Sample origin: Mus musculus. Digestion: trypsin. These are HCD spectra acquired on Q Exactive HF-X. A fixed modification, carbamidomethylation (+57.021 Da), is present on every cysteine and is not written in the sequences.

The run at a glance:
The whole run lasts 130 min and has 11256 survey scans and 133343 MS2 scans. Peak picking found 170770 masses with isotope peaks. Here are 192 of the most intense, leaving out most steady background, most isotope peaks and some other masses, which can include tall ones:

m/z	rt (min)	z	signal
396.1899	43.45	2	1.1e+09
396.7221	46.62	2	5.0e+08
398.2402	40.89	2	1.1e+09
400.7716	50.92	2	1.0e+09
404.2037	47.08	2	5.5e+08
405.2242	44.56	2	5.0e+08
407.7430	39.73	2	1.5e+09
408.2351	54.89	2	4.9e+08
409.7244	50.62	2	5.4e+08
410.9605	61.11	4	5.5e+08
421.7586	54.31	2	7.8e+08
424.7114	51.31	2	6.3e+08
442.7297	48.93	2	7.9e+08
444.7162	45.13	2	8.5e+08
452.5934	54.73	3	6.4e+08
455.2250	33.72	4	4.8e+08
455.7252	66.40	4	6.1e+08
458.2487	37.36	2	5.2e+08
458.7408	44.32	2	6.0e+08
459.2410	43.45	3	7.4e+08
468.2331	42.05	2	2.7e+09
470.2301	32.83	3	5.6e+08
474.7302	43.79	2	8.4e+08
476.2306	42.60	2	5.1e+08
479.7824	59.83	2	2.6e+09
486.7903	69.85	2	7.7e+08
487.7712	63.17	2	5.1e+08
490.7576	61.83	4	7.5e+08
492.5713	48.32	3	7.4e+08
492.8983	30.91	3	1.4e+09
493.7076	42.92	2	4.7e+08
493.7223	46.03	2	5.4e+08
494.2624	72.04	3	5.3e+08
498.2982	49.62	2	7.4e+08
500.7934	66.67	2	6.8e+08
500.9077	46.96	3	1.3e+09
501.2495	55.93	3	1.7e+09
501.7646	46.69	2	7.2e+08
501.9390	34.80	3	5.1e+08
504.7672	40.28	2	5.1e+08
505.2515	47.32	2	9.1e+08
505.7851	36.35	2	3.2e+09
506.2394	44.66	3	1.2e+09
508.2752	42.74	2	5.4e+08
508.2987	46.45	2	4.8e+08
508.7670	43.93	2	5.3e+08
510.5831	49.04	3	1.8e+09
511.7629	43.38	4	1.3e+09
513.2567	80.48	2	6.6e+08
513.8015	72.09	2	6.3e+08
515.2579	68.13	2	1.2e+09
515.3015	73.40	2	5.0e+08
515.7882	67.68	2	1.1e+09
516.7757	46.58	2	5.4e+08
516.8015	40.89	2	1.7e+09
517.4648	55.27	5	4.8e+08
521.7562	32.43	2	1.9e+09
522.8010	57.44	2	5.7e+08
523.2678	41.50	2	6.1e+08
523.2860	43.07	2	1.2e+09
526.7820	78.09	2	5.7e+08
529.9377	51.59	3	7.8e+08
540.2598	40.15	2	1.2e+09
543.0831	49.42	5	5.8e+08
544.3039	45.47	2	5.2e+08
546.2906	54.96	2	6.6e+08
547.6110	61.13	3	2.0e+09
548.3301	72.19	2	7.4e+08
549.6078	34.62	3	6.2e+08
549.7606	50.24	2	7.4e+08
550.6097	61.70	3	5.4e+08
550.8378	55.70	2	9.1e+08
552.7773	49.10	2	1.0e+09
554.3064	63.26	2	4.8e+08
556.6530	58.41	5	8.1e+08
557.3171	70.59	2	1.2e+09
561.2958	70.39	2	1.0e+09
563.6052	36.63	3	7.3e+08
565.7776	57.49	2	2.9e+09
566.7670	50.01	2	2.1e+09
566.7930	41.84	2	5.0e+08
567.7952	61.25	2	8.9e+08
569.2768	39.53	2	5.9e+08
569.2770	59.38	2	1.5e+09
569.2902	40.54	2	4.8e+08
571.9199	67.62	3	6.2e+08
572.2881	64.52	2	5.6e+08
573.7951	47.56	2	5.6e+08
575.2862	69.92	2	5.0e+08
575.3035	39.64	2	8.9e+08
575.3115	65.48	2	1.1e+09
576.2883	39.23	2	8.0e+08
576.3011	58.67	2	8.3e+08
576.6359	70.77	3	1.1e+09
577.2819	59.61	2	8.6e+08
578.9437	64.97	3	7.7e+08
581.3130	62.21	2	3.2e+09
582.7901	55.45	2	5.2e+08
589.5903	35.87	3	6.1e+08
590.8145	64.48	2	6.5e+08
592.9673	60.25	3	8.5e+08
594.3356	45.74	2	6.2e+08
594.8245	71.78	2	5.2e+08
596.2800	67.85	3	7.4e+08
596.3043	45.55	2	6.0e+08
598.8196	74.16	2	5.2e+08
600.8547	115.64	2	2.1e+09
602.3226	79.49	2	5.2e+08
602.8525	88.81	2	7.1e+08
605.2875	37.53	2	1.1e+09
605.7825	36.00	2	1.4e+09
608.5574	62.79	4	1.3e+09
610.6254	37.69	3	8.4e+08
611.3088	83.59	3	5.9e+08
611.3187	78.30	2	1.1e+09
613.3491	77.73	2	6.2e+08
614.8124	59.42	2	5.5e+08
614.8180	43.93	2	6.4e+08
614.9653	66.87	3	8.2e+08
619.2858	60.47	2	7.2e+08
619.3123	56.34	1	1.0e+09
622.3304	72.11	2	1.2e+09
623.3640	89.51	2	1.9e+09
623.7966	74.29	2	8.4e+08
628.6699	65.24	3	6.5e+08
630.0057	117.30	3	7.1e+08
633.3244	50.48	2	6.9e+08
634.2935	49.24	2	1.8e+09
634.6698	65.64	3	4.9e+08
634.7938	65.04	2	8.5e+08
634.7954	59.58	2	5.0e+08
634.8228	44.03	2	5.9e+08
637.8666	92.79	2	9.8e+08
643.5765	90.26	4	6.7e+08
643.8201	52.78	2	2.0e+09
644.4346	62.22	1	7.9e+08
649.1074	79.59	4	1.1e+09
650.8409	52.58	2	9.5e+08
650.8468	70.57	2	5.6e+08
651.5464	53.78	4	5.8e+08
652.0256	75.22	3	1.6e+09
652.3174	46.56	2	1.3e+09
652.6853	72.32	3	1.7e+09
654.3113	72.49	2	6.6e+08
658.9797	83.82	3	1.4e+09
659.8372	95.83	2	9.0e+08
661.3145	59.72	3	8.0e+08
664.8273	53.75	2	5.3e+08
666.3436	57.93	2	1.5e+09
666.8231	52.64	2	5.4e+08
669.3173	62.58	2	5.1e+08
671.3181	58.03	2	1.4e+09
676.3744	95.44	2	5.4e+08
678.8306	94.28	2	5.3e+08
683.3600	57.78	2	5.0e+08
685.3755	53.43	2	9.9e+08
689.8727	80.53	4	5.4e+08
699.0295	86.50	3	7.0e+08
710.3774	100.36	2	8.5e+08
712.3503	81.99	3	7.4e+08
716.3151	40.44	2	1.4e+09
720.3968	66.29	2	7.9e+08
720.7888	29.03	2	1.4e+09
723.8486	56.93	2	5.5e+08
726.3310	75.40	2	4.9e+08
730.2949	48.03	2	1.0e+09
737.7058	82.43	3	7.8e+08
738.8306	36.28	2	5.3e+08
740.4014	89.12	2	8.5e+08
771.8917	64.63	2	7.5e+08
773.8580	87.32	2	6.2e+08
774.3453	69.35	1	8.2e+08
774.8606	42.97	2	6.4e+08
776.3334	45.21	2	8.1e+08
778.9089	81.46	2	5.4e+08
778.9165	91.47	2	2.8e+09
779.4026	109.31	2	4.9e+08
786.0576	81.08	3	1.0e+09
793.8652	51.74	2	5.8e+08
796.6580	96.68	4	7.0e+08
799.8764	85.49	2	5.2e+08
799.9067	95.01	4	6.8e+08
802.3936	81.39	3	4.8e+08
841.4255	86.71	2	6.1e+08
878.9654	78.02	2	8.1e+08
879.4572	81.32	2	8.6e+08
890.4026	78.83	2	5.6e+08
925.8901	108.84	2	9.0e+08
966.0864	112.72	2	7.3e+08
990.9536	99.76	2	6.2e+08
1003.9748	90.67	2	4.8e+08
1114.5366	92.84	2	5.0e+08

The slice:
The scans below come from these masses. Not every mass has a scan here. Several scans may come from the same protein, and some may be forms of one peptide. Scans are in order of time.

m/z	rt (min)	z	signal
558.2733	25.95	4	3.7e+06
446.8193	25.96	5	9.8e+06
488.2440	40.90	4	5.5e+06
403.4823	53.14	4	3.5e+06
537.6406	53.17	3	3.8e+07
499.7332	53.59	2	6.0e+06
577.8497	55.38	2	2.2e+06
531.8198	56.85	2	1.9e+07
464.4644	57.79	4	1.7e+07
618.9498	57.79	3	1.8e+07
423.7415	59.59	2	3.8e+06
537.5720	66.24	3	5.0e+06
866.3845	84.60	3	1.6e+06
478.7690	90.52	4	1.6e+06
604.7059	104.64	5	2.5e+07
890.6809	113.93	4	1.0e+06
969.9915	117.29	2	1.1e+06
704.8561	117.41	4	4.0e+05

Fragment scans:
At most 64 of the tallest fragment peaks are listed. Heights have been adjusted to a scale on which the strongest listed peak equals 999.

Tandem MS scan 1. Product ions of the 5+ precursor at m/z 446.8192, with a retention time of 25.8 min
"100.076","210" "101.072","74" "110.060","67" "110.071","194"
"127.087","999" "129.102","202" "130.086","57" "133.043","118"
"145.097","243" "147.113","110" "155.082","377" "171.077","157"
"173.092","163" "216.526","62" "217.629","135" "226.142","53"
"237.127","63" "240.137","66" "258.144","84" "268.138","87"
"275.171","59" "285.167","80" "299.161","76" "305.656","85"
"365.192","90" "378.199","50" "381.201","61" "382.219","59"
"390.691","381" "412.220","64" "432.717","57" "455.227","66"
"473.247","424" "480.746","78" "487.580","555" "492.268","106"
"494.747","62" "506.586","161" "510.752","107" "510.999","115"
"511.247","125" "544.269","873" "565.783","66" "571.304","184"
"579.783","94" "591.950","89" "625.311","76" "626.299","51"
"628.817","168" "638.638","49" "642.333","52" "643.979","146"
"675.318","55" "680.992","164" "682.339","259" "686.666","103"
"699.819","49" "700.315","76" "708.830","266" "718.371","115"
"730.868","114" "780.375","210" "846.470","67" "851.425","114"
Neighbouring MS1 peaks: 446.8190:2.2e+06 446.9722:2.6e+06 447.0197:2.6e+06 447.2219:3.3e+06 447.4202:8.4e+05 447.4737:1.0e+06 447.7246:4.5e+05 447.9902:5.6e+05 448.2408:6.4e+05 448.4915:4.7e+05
Putative peptide: ATQRPPYCDGTHKSEQVQK
Confidence: 0.99
Protein: CDGSH iron-sulfur domain-containing protein 3, mitochondrial (Cisd3, B1AR13)
Peaks accounted for: 155.082 [b2-H2O], 708.830 [y12++], 145.097 [a2], 129.102 [y1-H2O], 110.071 [immonium H], 571.304 [y10++], 628.817 [y11++], 173.092 [b2], 643.979 [y16+++], 133.043 [immonium C(cam)], 718.371 [y6], 147.113 [y1], 492.268 [y8++], 686.666 [y17+++], 591.950 [y15+++], 258.144 [y2-NH3], 700.315 [y12-NH3++], 101.072 [immonium Q], 846.470 [y7], 381.201 [y10+++], 275.171 [y2], 382.219 [int. QRP], 130.086 [y1-NH3], 699.819 [y12-H2O++]

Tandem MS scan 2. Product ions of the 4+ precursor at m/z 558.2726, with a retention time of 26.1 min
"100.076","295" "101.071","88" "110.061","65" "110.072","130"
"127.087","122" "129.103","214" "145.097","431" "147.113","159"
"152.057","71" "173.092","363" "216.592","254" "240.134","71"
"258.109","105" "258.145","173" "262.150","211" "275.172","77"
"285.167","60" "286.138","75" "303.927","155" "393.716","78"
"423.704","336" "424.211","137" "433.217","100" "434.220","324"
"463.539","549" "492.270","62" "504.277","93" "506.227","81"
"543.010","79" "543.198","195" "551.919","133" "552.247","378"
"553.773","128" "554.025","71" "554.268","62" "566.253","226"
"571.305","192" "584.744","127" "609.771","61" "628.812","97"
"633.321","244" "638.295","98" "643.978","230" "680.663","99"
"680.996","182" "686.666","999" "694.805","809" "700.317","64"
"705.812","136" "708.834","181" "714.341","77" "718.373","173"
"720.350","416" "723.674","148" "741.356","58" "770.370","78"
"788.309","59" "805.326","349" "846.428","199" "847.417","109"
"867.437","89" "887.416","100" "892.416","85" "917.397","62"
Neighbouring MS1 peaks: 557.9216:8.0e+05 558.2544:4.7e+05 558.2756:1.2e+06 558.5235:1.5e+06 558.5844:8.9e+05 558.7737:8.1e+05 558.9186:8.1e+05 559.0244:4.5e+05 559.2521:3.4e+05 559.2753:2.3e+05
The same neutral mass as scan 1, in a different charge state and at about the same time. Shared peaks include that scan's y2, y6, y8++, y10++, y11++, y12++, y16+++ and y17+++.
Putative peptide: ATQRPPYCDGTHKSEQVQK
Confidence: 0.99
Protein: CDGSH iron-sulfur domain-containing protein 3, mitochondrial (Cisd3, B1AR13)
Peaks accounted for: 686.666 [y17+++], 145.097 [a2], 720.350 [y18+++], 173.092 [b2], 643.978 [y16+++], 129.103 [y1-H2O], 571.305 [y10++], 708.834 [y12++], 258.145 [y2-NH3], 718.373 [y6], 147.113 [y1], 110.072 [immonium H], 553.773 [precursor-H2O++++], 887.416 [y15++], 628.812 [y11++], 101.071 [immonium Q], 275.172 [y2], 554.025 [precursor-H2O++++ isotope], 700.317 [y12-NH3++], 492.270 [y8++]
Likely interfering peptide: RCTSEGNPHELESR [z=3] - 262.150 [y2], 504.277 [y4], 633.321 [y5], 805.326 [b7], 867.437 [y7]

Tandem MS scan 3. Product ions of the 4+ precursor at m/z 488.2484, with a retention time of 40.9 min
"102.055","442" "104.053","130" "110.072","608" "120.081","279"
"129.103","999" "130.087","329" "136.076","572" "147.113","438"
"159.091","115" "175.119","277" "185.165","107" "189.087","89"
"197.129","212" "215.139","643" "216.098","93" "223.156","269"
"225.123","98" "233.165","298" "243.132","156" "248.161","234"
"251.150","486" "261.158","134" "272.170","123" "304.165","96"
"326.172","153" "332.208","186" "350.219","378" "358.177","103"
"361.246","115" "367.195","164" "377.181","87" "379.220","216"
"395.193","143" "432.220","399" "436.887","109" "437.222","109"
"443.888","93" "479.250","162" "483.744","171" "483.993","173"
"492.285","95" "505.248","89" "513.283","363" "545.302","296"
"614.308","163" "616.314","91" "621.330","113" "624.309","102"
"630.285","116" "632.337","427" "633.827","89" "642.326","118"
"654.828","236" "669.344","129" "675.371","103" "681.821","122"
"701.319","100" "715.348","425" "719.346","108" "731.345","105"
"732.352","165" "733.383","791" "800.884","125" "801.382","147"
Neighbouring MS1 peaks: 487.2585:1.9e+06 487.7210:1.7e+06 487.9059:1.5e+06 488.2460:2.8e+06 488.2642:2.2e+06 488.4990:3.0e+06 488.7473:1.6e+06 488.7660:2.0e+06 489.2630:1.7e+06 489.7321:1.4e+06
Putative peptide: HLVYESDKNKDEMLTK
Confidence: 0.99
Protein: Reticulocalbin-1 (Rcn1, Q05186)
Peaks accounted for: 129.103 [y1-H2O], 110.072 [immonium H], 136.076 [immonium Y], 251.150 [b2], 102.055 [immonium E], 147.113 [y1], 350.219 [b3], 513.283 [b4], 130.087 [y1-NH3], 223.156 [a2], 654.828 [y11++], 248.161 [y2], 332.208 [b3-H2O], 483.993 [precursor-NH3++++], 483.744 [precursor-H2O++++], 801.382 [y13++ isotope], 104.053 [immonium M], 800.884 [y13++], 642.326 [b5], 361.246 [y3], 621.330 [y5], 437.222 [y11+++ isotope], 436.887 [y11+++], 719.346 [y12++], 624.309 [b5-H2O], 492.285 [y4], 443.888 [b11+++]

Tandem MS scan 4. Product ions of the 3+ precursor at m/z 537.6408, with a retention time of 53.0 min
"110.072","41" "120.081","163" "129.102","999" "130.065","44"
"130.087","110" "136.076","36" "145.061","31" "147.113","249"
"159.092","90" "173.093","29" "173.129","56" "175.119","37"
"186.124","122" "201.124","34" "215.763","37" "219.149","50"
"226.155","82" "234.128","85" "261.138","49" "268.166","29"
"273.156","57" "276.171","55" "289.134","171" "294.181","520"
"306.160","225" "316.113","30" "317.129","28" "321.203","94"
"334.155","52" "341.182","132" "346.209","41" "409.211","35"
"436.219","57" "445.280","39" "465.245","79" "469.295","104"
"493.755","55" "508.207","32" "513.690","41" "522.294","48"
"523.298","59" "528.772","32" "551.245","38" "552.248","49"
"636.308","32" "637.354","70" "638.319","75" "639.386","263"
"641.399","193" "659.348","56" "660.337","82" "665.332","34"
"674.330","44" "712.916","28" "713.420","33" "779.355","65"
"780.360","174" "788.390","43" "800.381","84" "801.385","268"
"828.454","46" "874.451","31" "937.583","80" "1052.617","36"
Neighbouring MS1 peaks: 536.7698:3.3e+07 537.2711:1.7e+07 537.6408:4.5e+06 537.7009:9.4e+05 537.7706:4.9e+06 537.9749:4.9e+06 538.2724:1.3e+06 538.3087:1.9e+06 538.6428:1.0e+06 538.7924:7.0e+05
Putative peptide: WFPKDPAKPVVAQK
Confidence: 0.99
Protein: CDGSH iron-sulfur domain-containing protein 3, mitochondrial (Cisd3, B1AR13)
Peaks accounted for: 129.102 [y1-H2O], 639.386 [y12++], 147.113 [y1], 306.160 [a2], 641.399 [y6], 120.081 [immonium F], 341.182 [int. PKD], 130.087 [y1-NH3], 469.295 [y9++], 321.203 [y6++], 159.092 [immonium W], 937.583 [y9], 334.155 [b2], 674.330 [b5], 346.209 [y3], 445.280 [y4], 1052.617 [y10], 713.420 [y13++ isotope], 712.916 [y13++]
Likely interfering peptide: SGKYDLDFK [z=2] - 145.061 [b2], 273.156 [b3], 294.181 [y2], 409.211 [y3], 436.219 [b4], 522.294 [y4], 551.245 [b5], 779.355 [b7], 800.381 [y6]

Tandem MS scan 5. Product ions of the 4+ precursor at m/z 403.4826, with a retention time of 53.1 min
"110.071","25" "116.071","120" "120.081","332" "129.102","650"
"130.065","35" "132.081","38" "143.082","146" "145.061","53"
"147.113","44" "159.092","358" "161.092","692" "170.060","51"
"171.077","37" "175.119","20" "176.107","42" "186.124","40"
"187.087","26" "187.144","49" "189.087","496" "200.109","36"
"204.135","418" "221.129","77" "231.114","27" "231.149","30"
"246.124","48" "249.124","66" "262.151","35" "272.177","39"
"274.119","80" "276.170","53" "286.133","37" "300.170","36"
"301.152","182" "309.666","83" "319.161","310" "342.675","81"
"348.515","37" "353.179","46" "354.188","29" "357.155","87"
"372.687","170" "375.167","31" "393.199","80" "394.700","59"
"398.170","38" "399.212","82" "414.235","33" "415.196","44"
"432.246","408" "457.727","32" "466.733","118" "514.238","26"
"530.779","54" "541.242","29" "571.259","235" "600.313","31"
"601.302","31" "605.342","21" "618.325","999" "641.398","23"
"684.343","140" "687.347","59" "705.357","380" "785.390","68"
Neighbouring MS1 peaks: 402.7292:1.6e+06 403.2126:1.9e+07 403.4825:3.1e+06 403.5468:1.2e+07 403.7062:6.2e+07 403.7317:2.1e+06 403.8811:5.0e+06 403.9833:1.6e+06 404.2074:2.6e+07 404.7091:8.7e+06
Putative peptide: WFPKDPAKPVVAQK
Confidence: 0.60
Protein: CDGSH iron-sulfur domain-containing protein 3, mitochondrial (Cisd3, B1AR13), if the peptide is right
Peaks accounted for: 129.102 [y1-H2O], 159.092 [immonium W], 120.081 [immonium F], 147.113 [y1], 641.398 [y6]
Likely interfering peptide: FKFTIGDHSR [z=3] - 175.119 [y1], 262.151 [y2], 276.170 [b2], 399.212 [y3], 514.238 [y4], 571.259 [y5], 684.343 [y6], 785.390 [y7]

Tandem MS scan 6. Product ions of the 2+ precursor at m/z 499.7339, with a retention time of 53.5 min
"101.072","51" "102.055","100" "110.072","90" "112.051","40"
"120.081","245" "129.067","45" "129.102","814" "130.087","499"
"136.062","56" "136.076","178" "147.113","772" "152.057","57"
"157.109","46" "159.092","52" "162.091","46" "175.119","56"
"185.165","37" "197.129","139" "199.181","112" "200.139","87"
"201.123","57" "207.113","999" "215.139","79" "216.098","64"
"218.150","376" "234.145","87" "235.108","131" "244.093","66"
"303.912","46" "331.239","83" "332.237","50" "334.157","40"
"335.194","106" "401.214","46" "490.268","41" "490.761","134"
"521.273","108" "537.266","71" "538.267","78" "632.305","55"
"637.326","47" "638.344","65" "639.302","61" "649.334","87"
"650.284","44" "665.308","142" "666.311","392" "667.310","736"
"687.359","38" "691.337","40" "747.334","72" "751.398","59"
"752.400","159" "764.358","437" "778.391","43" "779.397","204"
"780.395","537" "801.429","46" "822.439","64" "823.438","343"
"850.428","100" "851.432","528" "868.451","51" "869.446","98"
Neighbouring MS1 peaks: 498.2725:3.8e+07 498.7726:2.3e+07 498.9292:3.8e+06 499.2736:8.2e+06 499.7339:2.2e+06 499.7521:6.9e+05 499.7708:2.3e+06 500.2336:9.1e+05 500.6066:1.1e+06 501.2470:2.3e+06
Putative peptide: SFDQWTSK
Confidence: 0.99
Protein: 2-5A-dependent ribonuclease (Rnasel, Q05921)
Peaks accounted for: 207.113 [a2], 129.102 [y1-H2O], 147.113 [y1], 130.087 [y1-NH3], 764.358 [y6], 120.081 [immonium F], 235.108 [b2], 521.273 [y4], 335.194 [y3], 649.334 [y5], 234.145 [y2], 747.334 [y6-NH3], 632.305 [y5-NH3], 159.092 [immonium W], 101.072 [immonium Q]

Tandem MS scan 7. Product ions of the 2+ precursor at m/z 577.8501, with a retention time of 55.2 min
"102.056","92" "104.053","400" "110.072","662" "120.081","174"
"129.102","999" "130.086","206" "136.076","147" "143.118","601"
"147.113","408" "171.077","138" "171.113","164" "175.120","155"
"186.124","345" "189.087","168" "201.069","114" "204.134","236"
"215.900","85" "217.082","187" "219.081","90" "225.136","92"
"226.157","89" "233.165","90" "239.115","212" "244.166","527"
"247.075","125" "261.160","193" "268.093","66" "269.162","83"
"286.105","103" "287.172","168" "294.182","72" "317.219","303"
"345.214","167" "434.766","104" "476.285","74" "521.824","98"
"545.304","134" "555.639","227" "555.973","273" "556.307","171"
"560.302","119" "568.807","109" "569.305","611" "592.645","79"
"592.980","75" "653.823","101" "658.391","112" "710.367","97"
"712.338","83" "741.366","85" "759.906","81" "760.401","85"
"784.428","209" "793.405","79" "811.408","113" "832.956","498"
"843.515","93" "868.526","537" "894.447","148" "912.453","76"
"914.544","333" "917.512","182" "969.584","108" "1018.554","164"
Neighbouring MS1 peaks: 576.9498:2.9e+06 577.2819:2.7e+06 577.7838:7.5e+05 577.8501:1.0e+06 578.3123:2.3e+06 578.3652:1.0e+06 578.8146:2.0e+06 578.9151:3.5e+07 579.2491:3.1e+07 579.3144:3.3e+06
Putative peptide: GKTPLIAAVER
Confidence: 0.90
Protein: 2-5A-dependent ribonuclease (Rnasel, Q05921)
Peaks accounted for: 868.526 [y8], 186.124 [b2], 287.172 [b3], 175.120 [y1], 545.304 [y5], 658.391 [y6], 969.584 [y9], 434.766 [y8++], 102.056 [immonium E], 269.162 [b3-H2O], 476.285 [y9-H2O++]
Likely interfering peptide: HTSSWLVTPK [z=2] - 147.113 [y1], 239.115 [b2], 244.166 [y2], 345.214 [y3], 712.338 [b6], 811.408 [b7], 912.453 [b8], 917.512 [y8], 1018.554 [y9]

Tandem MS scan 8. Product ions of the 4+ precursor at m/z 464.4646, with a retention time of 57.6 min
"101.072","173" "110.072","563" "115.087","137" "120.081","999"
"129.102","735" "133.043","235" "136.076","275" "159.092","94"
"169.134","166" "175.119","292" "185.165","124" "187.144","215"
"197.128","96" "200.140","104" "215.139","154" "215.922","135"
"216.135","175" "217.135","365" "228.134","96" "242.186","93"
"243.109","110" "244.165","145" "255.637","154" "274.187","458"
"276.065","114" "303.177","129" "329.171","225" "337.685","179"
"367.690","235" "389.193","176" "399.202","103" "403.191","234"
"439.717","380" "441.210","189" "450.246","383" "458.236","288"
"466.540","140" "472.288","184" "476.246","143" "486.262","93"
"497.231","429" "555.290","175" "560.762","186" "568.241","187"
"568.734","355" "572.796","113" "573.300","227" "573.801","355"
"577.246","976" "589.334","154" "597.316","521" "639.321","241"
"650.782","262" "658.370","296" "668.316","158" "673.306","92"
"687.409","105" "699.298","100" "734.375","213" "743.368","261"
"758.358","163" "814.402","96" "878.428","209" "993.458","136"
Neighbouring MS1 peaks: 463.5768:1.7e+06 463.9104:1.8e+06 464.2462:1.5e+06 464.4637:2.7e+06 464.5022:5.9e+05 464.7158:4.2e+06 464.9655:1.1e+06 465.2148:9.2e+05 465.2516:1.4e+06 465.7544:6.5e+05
Putative peptide: SKNQPFCDGSHFFQR
Confidence: 0.99
Protein: CDGSH iron-sulfur domain-containing protein 3, mitochondrial (Cisd3, B1AR13)
Peaks accounted for: 120.081 [immonium F], 577.246 [y9++], 110.072 [immonium H], 597.316 [y4], 497.231 [y8++], 450.246 [y3], 439.717 [y7++], 568.734 [y9-NH3++], 175.119 [y1], 458.236 [b4], 650.782 [y10++], 133.043 [immonium C(cam)], 367.690 [y5++], 734.375 [y5], 878.428 [y7], 441.210 [b4-NH3], 568.241 [y9-H2O++], 555.290 [b5], 216.135 [b2], 101.072 [immonium Q], 466.540 [y11+++], 993.458 [y8], 303.177 [y2], 276.065 [int. CD], 243.109 [int. NQ]

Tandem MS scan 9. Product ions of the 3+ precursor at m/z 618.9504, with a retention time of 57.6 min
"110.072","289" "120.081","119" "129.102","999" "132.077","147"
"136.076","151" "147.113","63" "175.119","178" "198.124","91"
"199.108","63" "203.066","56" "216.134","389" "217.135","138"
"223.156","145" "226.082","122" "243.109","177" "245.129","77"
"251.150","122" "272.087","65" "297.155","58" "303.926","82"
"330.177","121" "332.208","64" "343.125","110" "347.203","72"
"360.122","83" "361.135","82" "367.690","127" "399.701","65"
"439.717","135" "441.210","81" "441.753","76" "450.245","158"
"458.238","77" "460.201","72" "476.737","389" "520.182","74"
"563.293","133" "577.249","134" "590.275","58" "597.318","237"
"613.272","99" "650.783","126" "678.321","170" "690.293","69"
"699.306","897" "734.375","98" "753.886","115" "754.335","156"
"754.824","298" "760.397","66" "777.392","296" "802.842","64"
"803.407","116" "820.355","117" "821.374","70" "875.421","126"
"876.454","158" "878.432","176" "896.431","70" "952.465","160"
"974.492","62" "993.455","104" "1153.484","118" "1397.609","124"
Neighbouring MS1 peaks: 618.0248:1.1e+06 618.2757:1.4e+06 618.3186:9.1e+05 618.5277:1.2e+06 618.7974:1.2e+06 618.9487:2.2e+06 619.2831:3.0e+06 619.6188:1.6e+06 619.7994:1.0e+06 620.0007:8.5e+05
Same neutral mass as scan 8, at another charge and at about the same time. The peaks in common include scan 8's y4, y5, y5++, y7, y7++, y8, y9++ and y10++.
Putative peptide: SKNQPFCDGSHFFQR
Confidence: 0.99
Protein: CDGSH iron-sulfur domain-containing protein 3, mitochondrial (Cisd3, B1AR13)
Peaks accounted for: 699.306 [y11++], 216.134 [b2], 754.824 [y12-NH3++], 110.072 [immonium H], 597.318 [y4], 175.119 [y1], 243.109 [int. NQ], 878.432 [y7], 450.245 [y3], 754.335 [y12-H2O++], 217.135 [int. PF-CO], 439.717 [y7++], 577.249 [y9++], 367.690 [y5++], 650.783 [y10++], 1397.609 [y11], 330.177 [b3], 120.081 [immonium F], 1153.484 [y9], 820.355 [y13++], 993.455 [y8], 613.272 [precursor-NH3+++], 734.375 [y5], 198.124 [b2-H2O], 441.210 [b4-NH3], 245.129 [int. PF], 458.238 [b4], 199.108 [b2-NH3]

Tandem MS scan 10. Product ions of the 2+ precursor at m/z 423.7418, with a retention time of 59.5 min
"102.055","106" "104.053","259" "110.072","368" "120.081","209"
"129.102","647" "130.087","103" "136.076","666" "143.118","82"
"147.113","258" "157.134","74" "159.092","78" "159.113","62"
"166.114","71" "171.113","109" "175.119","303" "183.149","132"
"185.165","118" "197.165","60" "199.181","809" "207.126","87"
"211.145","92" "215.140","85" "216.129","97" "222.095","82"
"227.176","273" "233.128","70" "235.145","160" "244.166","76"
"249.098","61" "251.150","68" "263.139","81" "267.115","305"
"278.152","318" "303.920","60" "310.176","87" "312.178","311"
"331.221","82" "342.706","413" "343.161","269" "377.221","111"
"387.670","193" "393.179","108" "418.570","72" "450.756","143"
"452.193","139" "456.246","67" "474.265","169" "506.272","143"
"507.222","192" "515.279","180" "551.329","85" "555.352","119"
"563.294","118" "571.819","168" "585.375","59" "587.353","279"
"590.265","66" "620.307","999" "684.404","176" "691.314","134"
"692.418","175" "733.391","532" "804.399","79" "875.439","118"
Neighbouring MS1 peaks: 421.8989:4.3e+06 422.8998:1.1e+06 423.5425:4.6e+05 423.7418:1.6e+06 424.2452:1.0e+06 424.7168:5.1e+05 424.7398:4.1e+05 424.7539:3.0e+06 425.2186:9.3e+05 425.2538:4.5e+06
Putative peptide: ILLNDMK
Confidence: 0.99
Protein: 2-5A-dependent ribonuclease (Rnasel, Q05921)
Peaks accounted for: 620.307 [y5], 199.181 [a2], 129.102 [y1-H2O], 733.391 [y6], 278.152 [y2], 227.176 [b2], 343.161 [int. LND], 104.053 [immonium M], 147.113 [y1], 507.222 [y4], 393.179 [y3], 130.087 [y1-NH3], 456.246 [int. LLND]

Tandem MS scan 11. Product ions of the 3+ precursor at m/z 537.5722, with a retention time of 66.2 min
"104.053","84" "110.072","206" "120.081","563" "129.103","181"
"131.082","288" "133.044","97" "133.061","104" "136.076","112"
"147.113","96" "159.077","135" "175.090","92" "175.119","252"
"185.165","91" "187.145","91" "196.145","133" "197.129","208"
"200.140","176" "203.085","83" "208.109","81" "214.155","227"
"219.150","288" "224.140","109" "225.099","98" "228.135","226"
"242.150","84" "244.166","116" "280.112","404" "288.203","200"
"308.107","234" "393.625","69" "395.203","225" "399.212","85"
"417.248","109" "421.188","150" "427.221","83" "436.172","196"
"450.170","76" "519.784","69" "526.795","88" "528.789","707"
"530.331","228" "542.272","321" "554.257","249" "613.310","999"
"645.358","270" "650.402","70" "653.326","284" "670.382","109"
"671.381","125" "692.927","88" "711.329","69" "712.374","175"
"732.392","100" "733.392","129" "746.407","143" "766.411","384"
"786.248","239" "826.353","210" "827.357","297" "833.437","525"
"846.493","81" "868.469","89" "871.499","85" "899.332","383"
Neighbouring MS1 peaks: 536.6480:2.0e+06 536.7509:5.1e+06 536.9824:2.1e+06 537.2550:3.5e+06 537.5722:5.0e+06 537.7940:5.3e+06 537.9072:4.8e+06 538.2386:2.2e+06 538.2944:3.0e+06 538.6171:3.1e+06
Putative peptide: DCGDHSNLVAFYGR
Confidence: 0.90
Protein: 2-5A-dependent ribonuclease (Rnasel, Q05921)
Peaks accounted for: 613.310 [y5], 120.081 [immonium F], 899.332 [b8], 542.272 [y4], 175.119 [y1], 786.248 [b7], 395.203 [y3], 110.072 [immonium H], 712.374 [y6], 136.076 [immonium Y], 133.044 [immonium C(cam)], 450.170 [b8++], 393.625 [b7++]
Likely interfering peptide: QLSTDLELR [z=2] - 242.150 [b2], 288.203 [y2], 417.248 [y3], 530.331 [y4], 645.358 [y5], 746.407 [y6], 833.437 [y7]

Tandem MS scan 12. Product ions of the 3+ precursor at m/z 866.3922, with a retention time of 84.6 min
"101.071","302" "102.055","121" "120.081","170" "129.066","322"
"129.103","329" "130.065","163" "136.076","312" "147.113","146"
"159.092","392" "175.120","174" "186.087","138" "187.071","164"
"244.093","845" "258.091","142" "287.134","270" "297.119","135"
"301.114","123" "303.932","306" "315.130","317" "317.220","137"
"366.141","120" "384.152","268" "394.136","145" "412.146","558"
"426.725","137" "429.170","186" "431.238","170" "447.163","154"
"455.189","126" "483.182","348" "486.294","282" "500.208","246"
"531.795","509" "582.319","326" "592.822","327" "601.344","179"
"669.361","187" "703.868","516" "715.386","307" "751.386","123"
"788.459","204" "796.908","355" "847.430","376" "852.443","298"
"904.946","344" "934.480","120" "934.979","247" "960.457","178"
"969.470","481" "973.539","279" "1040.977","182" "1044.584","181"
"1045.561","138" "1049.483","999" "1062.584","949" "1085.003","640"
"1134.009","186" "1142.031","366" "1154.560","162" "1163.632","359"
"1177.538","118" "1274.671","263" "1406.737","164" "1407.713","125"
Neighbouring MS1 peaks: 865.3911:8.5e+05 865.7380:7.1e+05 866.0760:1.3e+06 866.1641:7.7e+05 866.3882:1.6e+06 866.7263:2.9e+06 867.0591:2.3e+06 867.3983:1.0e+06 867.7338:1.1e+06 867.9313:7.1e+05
Putative peptide: GADANACEDTWGWTPLHNAVQAGR
Confidence: 0.99
Protein: 2-5A-dependent ribonuclease (Rnasel, Q05921)
Peaks accounted for: 1049.483 [y18++], 1062.584 [y10], 244.093 [b3], 1085.003 [y19++], 412.146 [b5-NH3], 703.868 [y13++], 531.795 [y10++], 969.470 [y17++], 159.092 [immonium W], 847.430 [y15++], 1142.031 [y20++], 1163.632 [y11], 796.908 [y14++], 483.182 [b6-NH3], 904.946 [y16++], 582.319 [y11++], 129.066 [b2], 315.130 [b4], 715.386 [y7], 101.071 [a2], 852.443 [y8], 287.134 [a4], 500.208 [b6], 429.170 [b5], 1040.977 [y18-NH3++], 601.344 [y6], 960.457 [y17-H2O++], 175.120 [y1], 431.238 [y4], 187.071 [int. AD], 1406.737 [y13], 186.087 [int. AN], 1045.561 [y10-NH3], 426.725 [y8++], 297.119 [b4-H2O], 301.114 [int. DAN], 102.055 [immonium E], 1177.538 [y21++]

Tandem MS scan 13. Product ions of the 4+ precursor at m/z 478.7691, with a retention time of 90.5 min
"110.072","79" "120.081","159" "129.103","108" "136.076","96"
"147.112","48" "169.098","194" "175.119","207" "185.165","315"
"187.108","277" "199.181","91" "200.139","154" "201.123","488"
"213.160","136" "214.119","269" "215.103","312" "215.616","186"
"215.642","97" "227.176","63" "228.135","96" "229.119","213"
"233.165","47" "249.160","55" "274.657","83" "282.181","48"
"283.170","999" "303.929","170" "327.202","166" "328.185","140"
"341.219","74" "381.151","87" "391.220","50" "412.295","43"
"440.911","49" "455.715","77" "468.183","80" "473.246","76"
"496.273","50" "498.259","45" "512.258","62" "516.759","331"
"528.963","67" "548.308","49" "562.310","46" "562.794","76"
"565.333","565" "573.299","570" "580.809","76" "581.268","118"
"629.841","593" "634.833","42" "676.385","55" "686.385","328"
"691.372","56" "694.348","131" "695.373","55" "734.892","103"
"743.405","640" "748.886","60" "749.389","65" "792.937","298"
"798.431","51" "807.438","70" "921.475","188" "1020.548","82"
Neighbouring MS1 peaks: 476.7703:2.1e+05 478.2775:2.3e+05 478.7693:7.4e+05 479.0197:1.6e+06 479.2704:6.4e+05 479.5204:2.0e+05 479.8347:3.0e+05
Putative peptide: VDIVNLLLSHGADPHRR
Confidence: 0.99
Protein: 2-5A-dependent ribonuclease (Rnasel, Q05921)
Peaks accounted for: 283.170 [y4++], 743.405 [y13++], 629.841 [y11++], 573.299 [y10++], 565.333 [y4], 201.123 [int. LS], 516.759 [y9++], 686.385 [y12++], 185.165 [int. IV-CO], 215.103 [b2], 792.937 [y14++], 187.108 [a2], 214.119 [int. VN], 229.119 [int. DI], 175.119 [y1], 327.202 [int. IVN], 200.139 [int. NL-CO], 328.185 [b3], 213.160 [int. IV], 734.892 [y13-NH3++], 228.135 [int. NL], 199.181 [int. LL-CO], 381.151 [int. HGAD], 274.657 [y4-NH3++], 110.072 [immonium H], 473.246 [y8++], 341.219 [int. NLL], 528.963 [y14+++], 227.176 [int. LL], 391.220 [int. PHR], 548.308 [y4-NH3]

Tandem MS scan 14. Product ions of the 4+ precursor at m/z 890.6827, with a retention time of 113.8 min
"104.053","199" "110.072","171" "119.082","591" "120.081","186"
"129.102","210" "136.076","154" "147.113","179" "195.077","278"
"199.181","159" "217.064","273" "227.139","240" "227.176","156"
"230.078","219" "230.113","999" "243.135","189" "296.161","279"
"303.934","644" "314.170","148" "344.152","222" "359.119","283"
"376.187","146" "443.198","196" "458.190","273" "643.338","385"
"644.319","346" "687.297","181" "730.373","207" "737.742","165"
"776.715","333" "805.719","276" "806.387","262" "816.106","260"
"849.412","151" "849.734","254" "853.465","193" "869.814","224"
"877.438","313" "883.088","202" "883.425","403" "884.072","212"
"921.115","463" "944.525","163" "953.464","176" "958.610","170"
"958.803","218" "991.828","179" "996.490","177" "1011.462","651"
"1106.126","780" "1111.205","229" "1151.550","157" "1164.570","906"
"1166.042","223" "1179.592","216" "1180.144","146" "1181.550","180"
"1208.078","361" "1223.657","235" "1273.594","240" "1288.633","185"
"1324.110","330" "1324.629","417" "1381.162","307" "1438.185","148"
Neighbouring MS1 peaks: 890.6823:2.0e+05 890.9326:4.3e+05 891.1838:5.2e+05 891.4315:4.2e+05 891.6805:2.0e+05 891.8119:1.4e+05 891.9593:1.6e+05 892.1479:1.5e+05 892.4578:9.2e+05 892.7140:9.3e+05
Putative peptide: TQNDEVLLTMSPDEETKDLIHCLFSPGENVK
Confidence: 0.90
Protein: 2-5A-dependent ribonuclease (Rnasel, Q05921)
Peaks accounted for: 230.113 [b2], 1164.570 [y20++], 883.425 [y23+++ isotope], 643.338 [y6], 1208.078 [y21++], 644.319 [y11++], 776.715 [y20+++], 1324.110 [y23++], 877.438 [y8], 359.119 [int. NDE], 805.719 [y21+++], 458.190 [int. NDEV], 806.387 [y14-NH3++], 1273.594 [y22++], 344.152 [b3], 129.102 [y1-H2O], 730.373 [y7], 883.088 [y23+++], 104.053 [immonium M], 120.081 [immonium F], 687.297 [b6], 147.113 [y1], 996.490 [b9-H2O], 110.072 [immonium H], 849.412 [y22+++]

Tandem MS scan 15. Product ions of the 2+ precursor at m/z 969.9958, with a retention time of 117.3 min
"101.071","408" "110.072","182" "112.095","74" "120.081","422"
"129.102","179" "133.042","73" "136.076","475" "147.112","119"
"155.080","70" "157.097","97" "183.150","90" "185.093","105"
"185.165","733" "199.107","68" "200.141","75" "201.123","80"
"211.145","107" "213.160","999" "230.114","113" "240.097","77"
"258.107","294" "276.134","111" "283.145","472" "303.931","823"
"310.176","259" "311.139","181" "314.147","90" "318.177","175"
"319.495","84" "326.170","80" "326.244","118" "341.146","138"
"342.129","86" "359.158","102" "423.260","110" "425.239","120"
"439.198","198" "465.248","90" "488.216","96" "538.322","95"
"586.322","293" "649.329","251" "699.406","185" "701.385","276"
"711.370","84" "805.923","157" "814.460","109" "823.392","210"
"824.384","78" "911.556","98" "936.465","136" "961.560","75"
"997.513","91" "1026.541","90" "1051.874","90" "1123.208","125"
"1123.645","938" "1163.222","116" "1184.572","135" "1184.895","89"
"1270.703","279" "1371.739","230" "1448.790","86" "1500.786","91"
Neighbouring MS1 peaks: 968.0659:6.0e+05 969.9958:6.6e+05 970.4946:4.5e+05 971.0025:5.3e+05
Putative peptide: YFQETFPDLVIYIYK
Confidence: 0.99
Protein: 2-5A-dependent ribonuclease (Rnasel, Q05921)
Peaks accounted for: 1123.645 [y9], 136.076 [immonium Y], 283.145 [a2], 120.081 [immonium F], 101.071 [immonium Q], 586.322 [y4], 1270.703 [y10], 701.385 [int. PDLVIY], 310.176 [y2], 1371.739 [y11], 439.198 [b3], 699.406 [y5], 311.139 [b2], 129.102 [y1-H2O], 805.923 [y13-H2O++], 341.146 [int. QET-H2O], 425.239 [int. PDLV], 147.112 [y1], 326.244 [int. LVI], 423.260 [y3], 359.158 [int. QET], 911.556 [y7], 538.322 [int. PDLVI], 1500.786 [y12], 326.170 [int. PDL]

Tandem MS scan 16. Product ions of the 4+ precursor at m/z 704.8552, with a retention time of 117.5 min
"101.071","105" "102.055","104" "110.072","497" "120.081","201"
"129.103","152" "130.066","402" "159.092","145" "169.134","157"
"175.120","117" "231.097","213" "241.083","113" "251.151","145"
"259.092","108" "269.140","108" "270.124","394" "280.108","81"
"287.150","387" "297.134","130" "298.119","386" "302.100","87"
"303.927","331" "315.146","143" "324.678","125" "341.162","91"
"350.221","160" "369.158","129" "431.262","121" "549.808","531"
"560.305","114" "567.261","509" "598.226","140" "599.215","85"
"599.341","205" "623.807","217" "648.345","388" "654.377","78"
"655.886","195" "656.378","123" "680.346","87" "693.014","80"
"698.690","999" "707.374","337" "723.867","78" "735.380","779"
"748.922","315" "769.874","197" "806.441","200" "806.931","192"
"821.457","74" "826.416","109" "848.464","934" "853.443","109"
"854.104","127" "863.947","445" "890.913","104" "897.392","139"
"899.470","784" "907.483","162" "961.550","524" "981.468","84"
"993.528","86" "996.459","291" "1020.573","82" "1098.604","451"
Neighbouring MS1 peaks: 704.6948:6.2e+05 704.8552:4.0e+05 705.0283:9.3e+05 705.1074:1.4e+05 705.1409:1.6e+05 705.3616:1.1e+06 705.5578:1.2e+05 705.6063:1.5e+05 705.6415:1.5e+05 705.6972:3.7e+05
Putative peptide: EEPVEN(deam)GEDKFAHSILLSIFEGVQK
Confidence: 0.85
Protein: 2-5A-dependent ribonuclease (Rnasel, Q05921)
Peaks accounted for: 110.072 [immonium H], 707.374 [y6], 231.097 [a2], 120.081 [immonium F], 907.483 [y8], 129.103 [y1-H2O], 431.262 [y4], 560.305 [y5], 241.083 [b2-H2O], 853.443 [y23+++], 259.092 [b2], 101.071 [immonium Q], 102.055 [a1], 1020.573 [y9]

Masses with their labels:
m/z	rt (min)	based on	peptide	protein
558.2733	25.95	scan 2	ATQRPPYCDGTHKSEQVQK	Cisd3
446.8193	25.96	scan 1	ATQRPPYCDGTHKSEQVQK	Cisd3
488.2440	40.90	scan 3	HLVYESDKNKDEMLTK	Rcn1
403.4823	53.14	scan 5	WFPKDPAKPVVAQK (uncertain)	Cisd3, if the peptide is right
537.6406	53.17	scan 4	WFPKDPAKPVVAQK	Cisd3
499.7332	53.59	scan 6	SFDQWTSK	Rnasel
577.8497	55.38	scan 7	GKTPLIAAVER	Rnasel
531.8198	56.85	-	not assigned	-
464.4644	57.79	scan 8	SKNQPFCDGSHFFQR	Cisd3
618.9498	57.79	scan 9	SKNQPFCDGSHFFQR	Cisd3
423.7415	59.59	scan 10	ILLNDMK	Rnasel
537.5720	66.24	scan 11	DCGDHSNLVAFYGR	Rnasel
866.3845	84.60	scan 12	GADANACEDTWGWTPLHNAVQAGR	Rnasel
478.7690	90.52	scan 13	VDIVNLLLSHGADPHRR	Rnasel
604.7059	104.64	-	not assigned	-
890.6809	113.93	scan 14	TQNDEVLLTMSPDEETKDLIHCLFSPGENVK	Rnasel
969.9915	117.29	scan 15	YFQETFPDLVIYIYK	Rnasel
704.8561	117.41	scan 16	EEPVEN(deam)GEDKFAHSILLSIFEGVQK	Rnasel

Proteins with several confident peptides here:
- Scans 1, 2, 4, 8 and 9: 3 peptides of CDGSH iron-sulfur domain-containing protein 3, mitochondrial (Cisd3, B1AR13). These scans cover residues 41-54, 75-89 and 112-130 of its 137 residues. Scan 5 may belong here too.
- Scans 6, 7, 10, 11, 12, 13, 14, 15 and 16: 9 peptides of 2-5A-dependent ribonuclease (Rnasel, Q05921). These scans cover residues 48-88, 186-192, 239-249, 409-422, 449-473, 542-572, 626-633 and 690-704 of its 735 residues.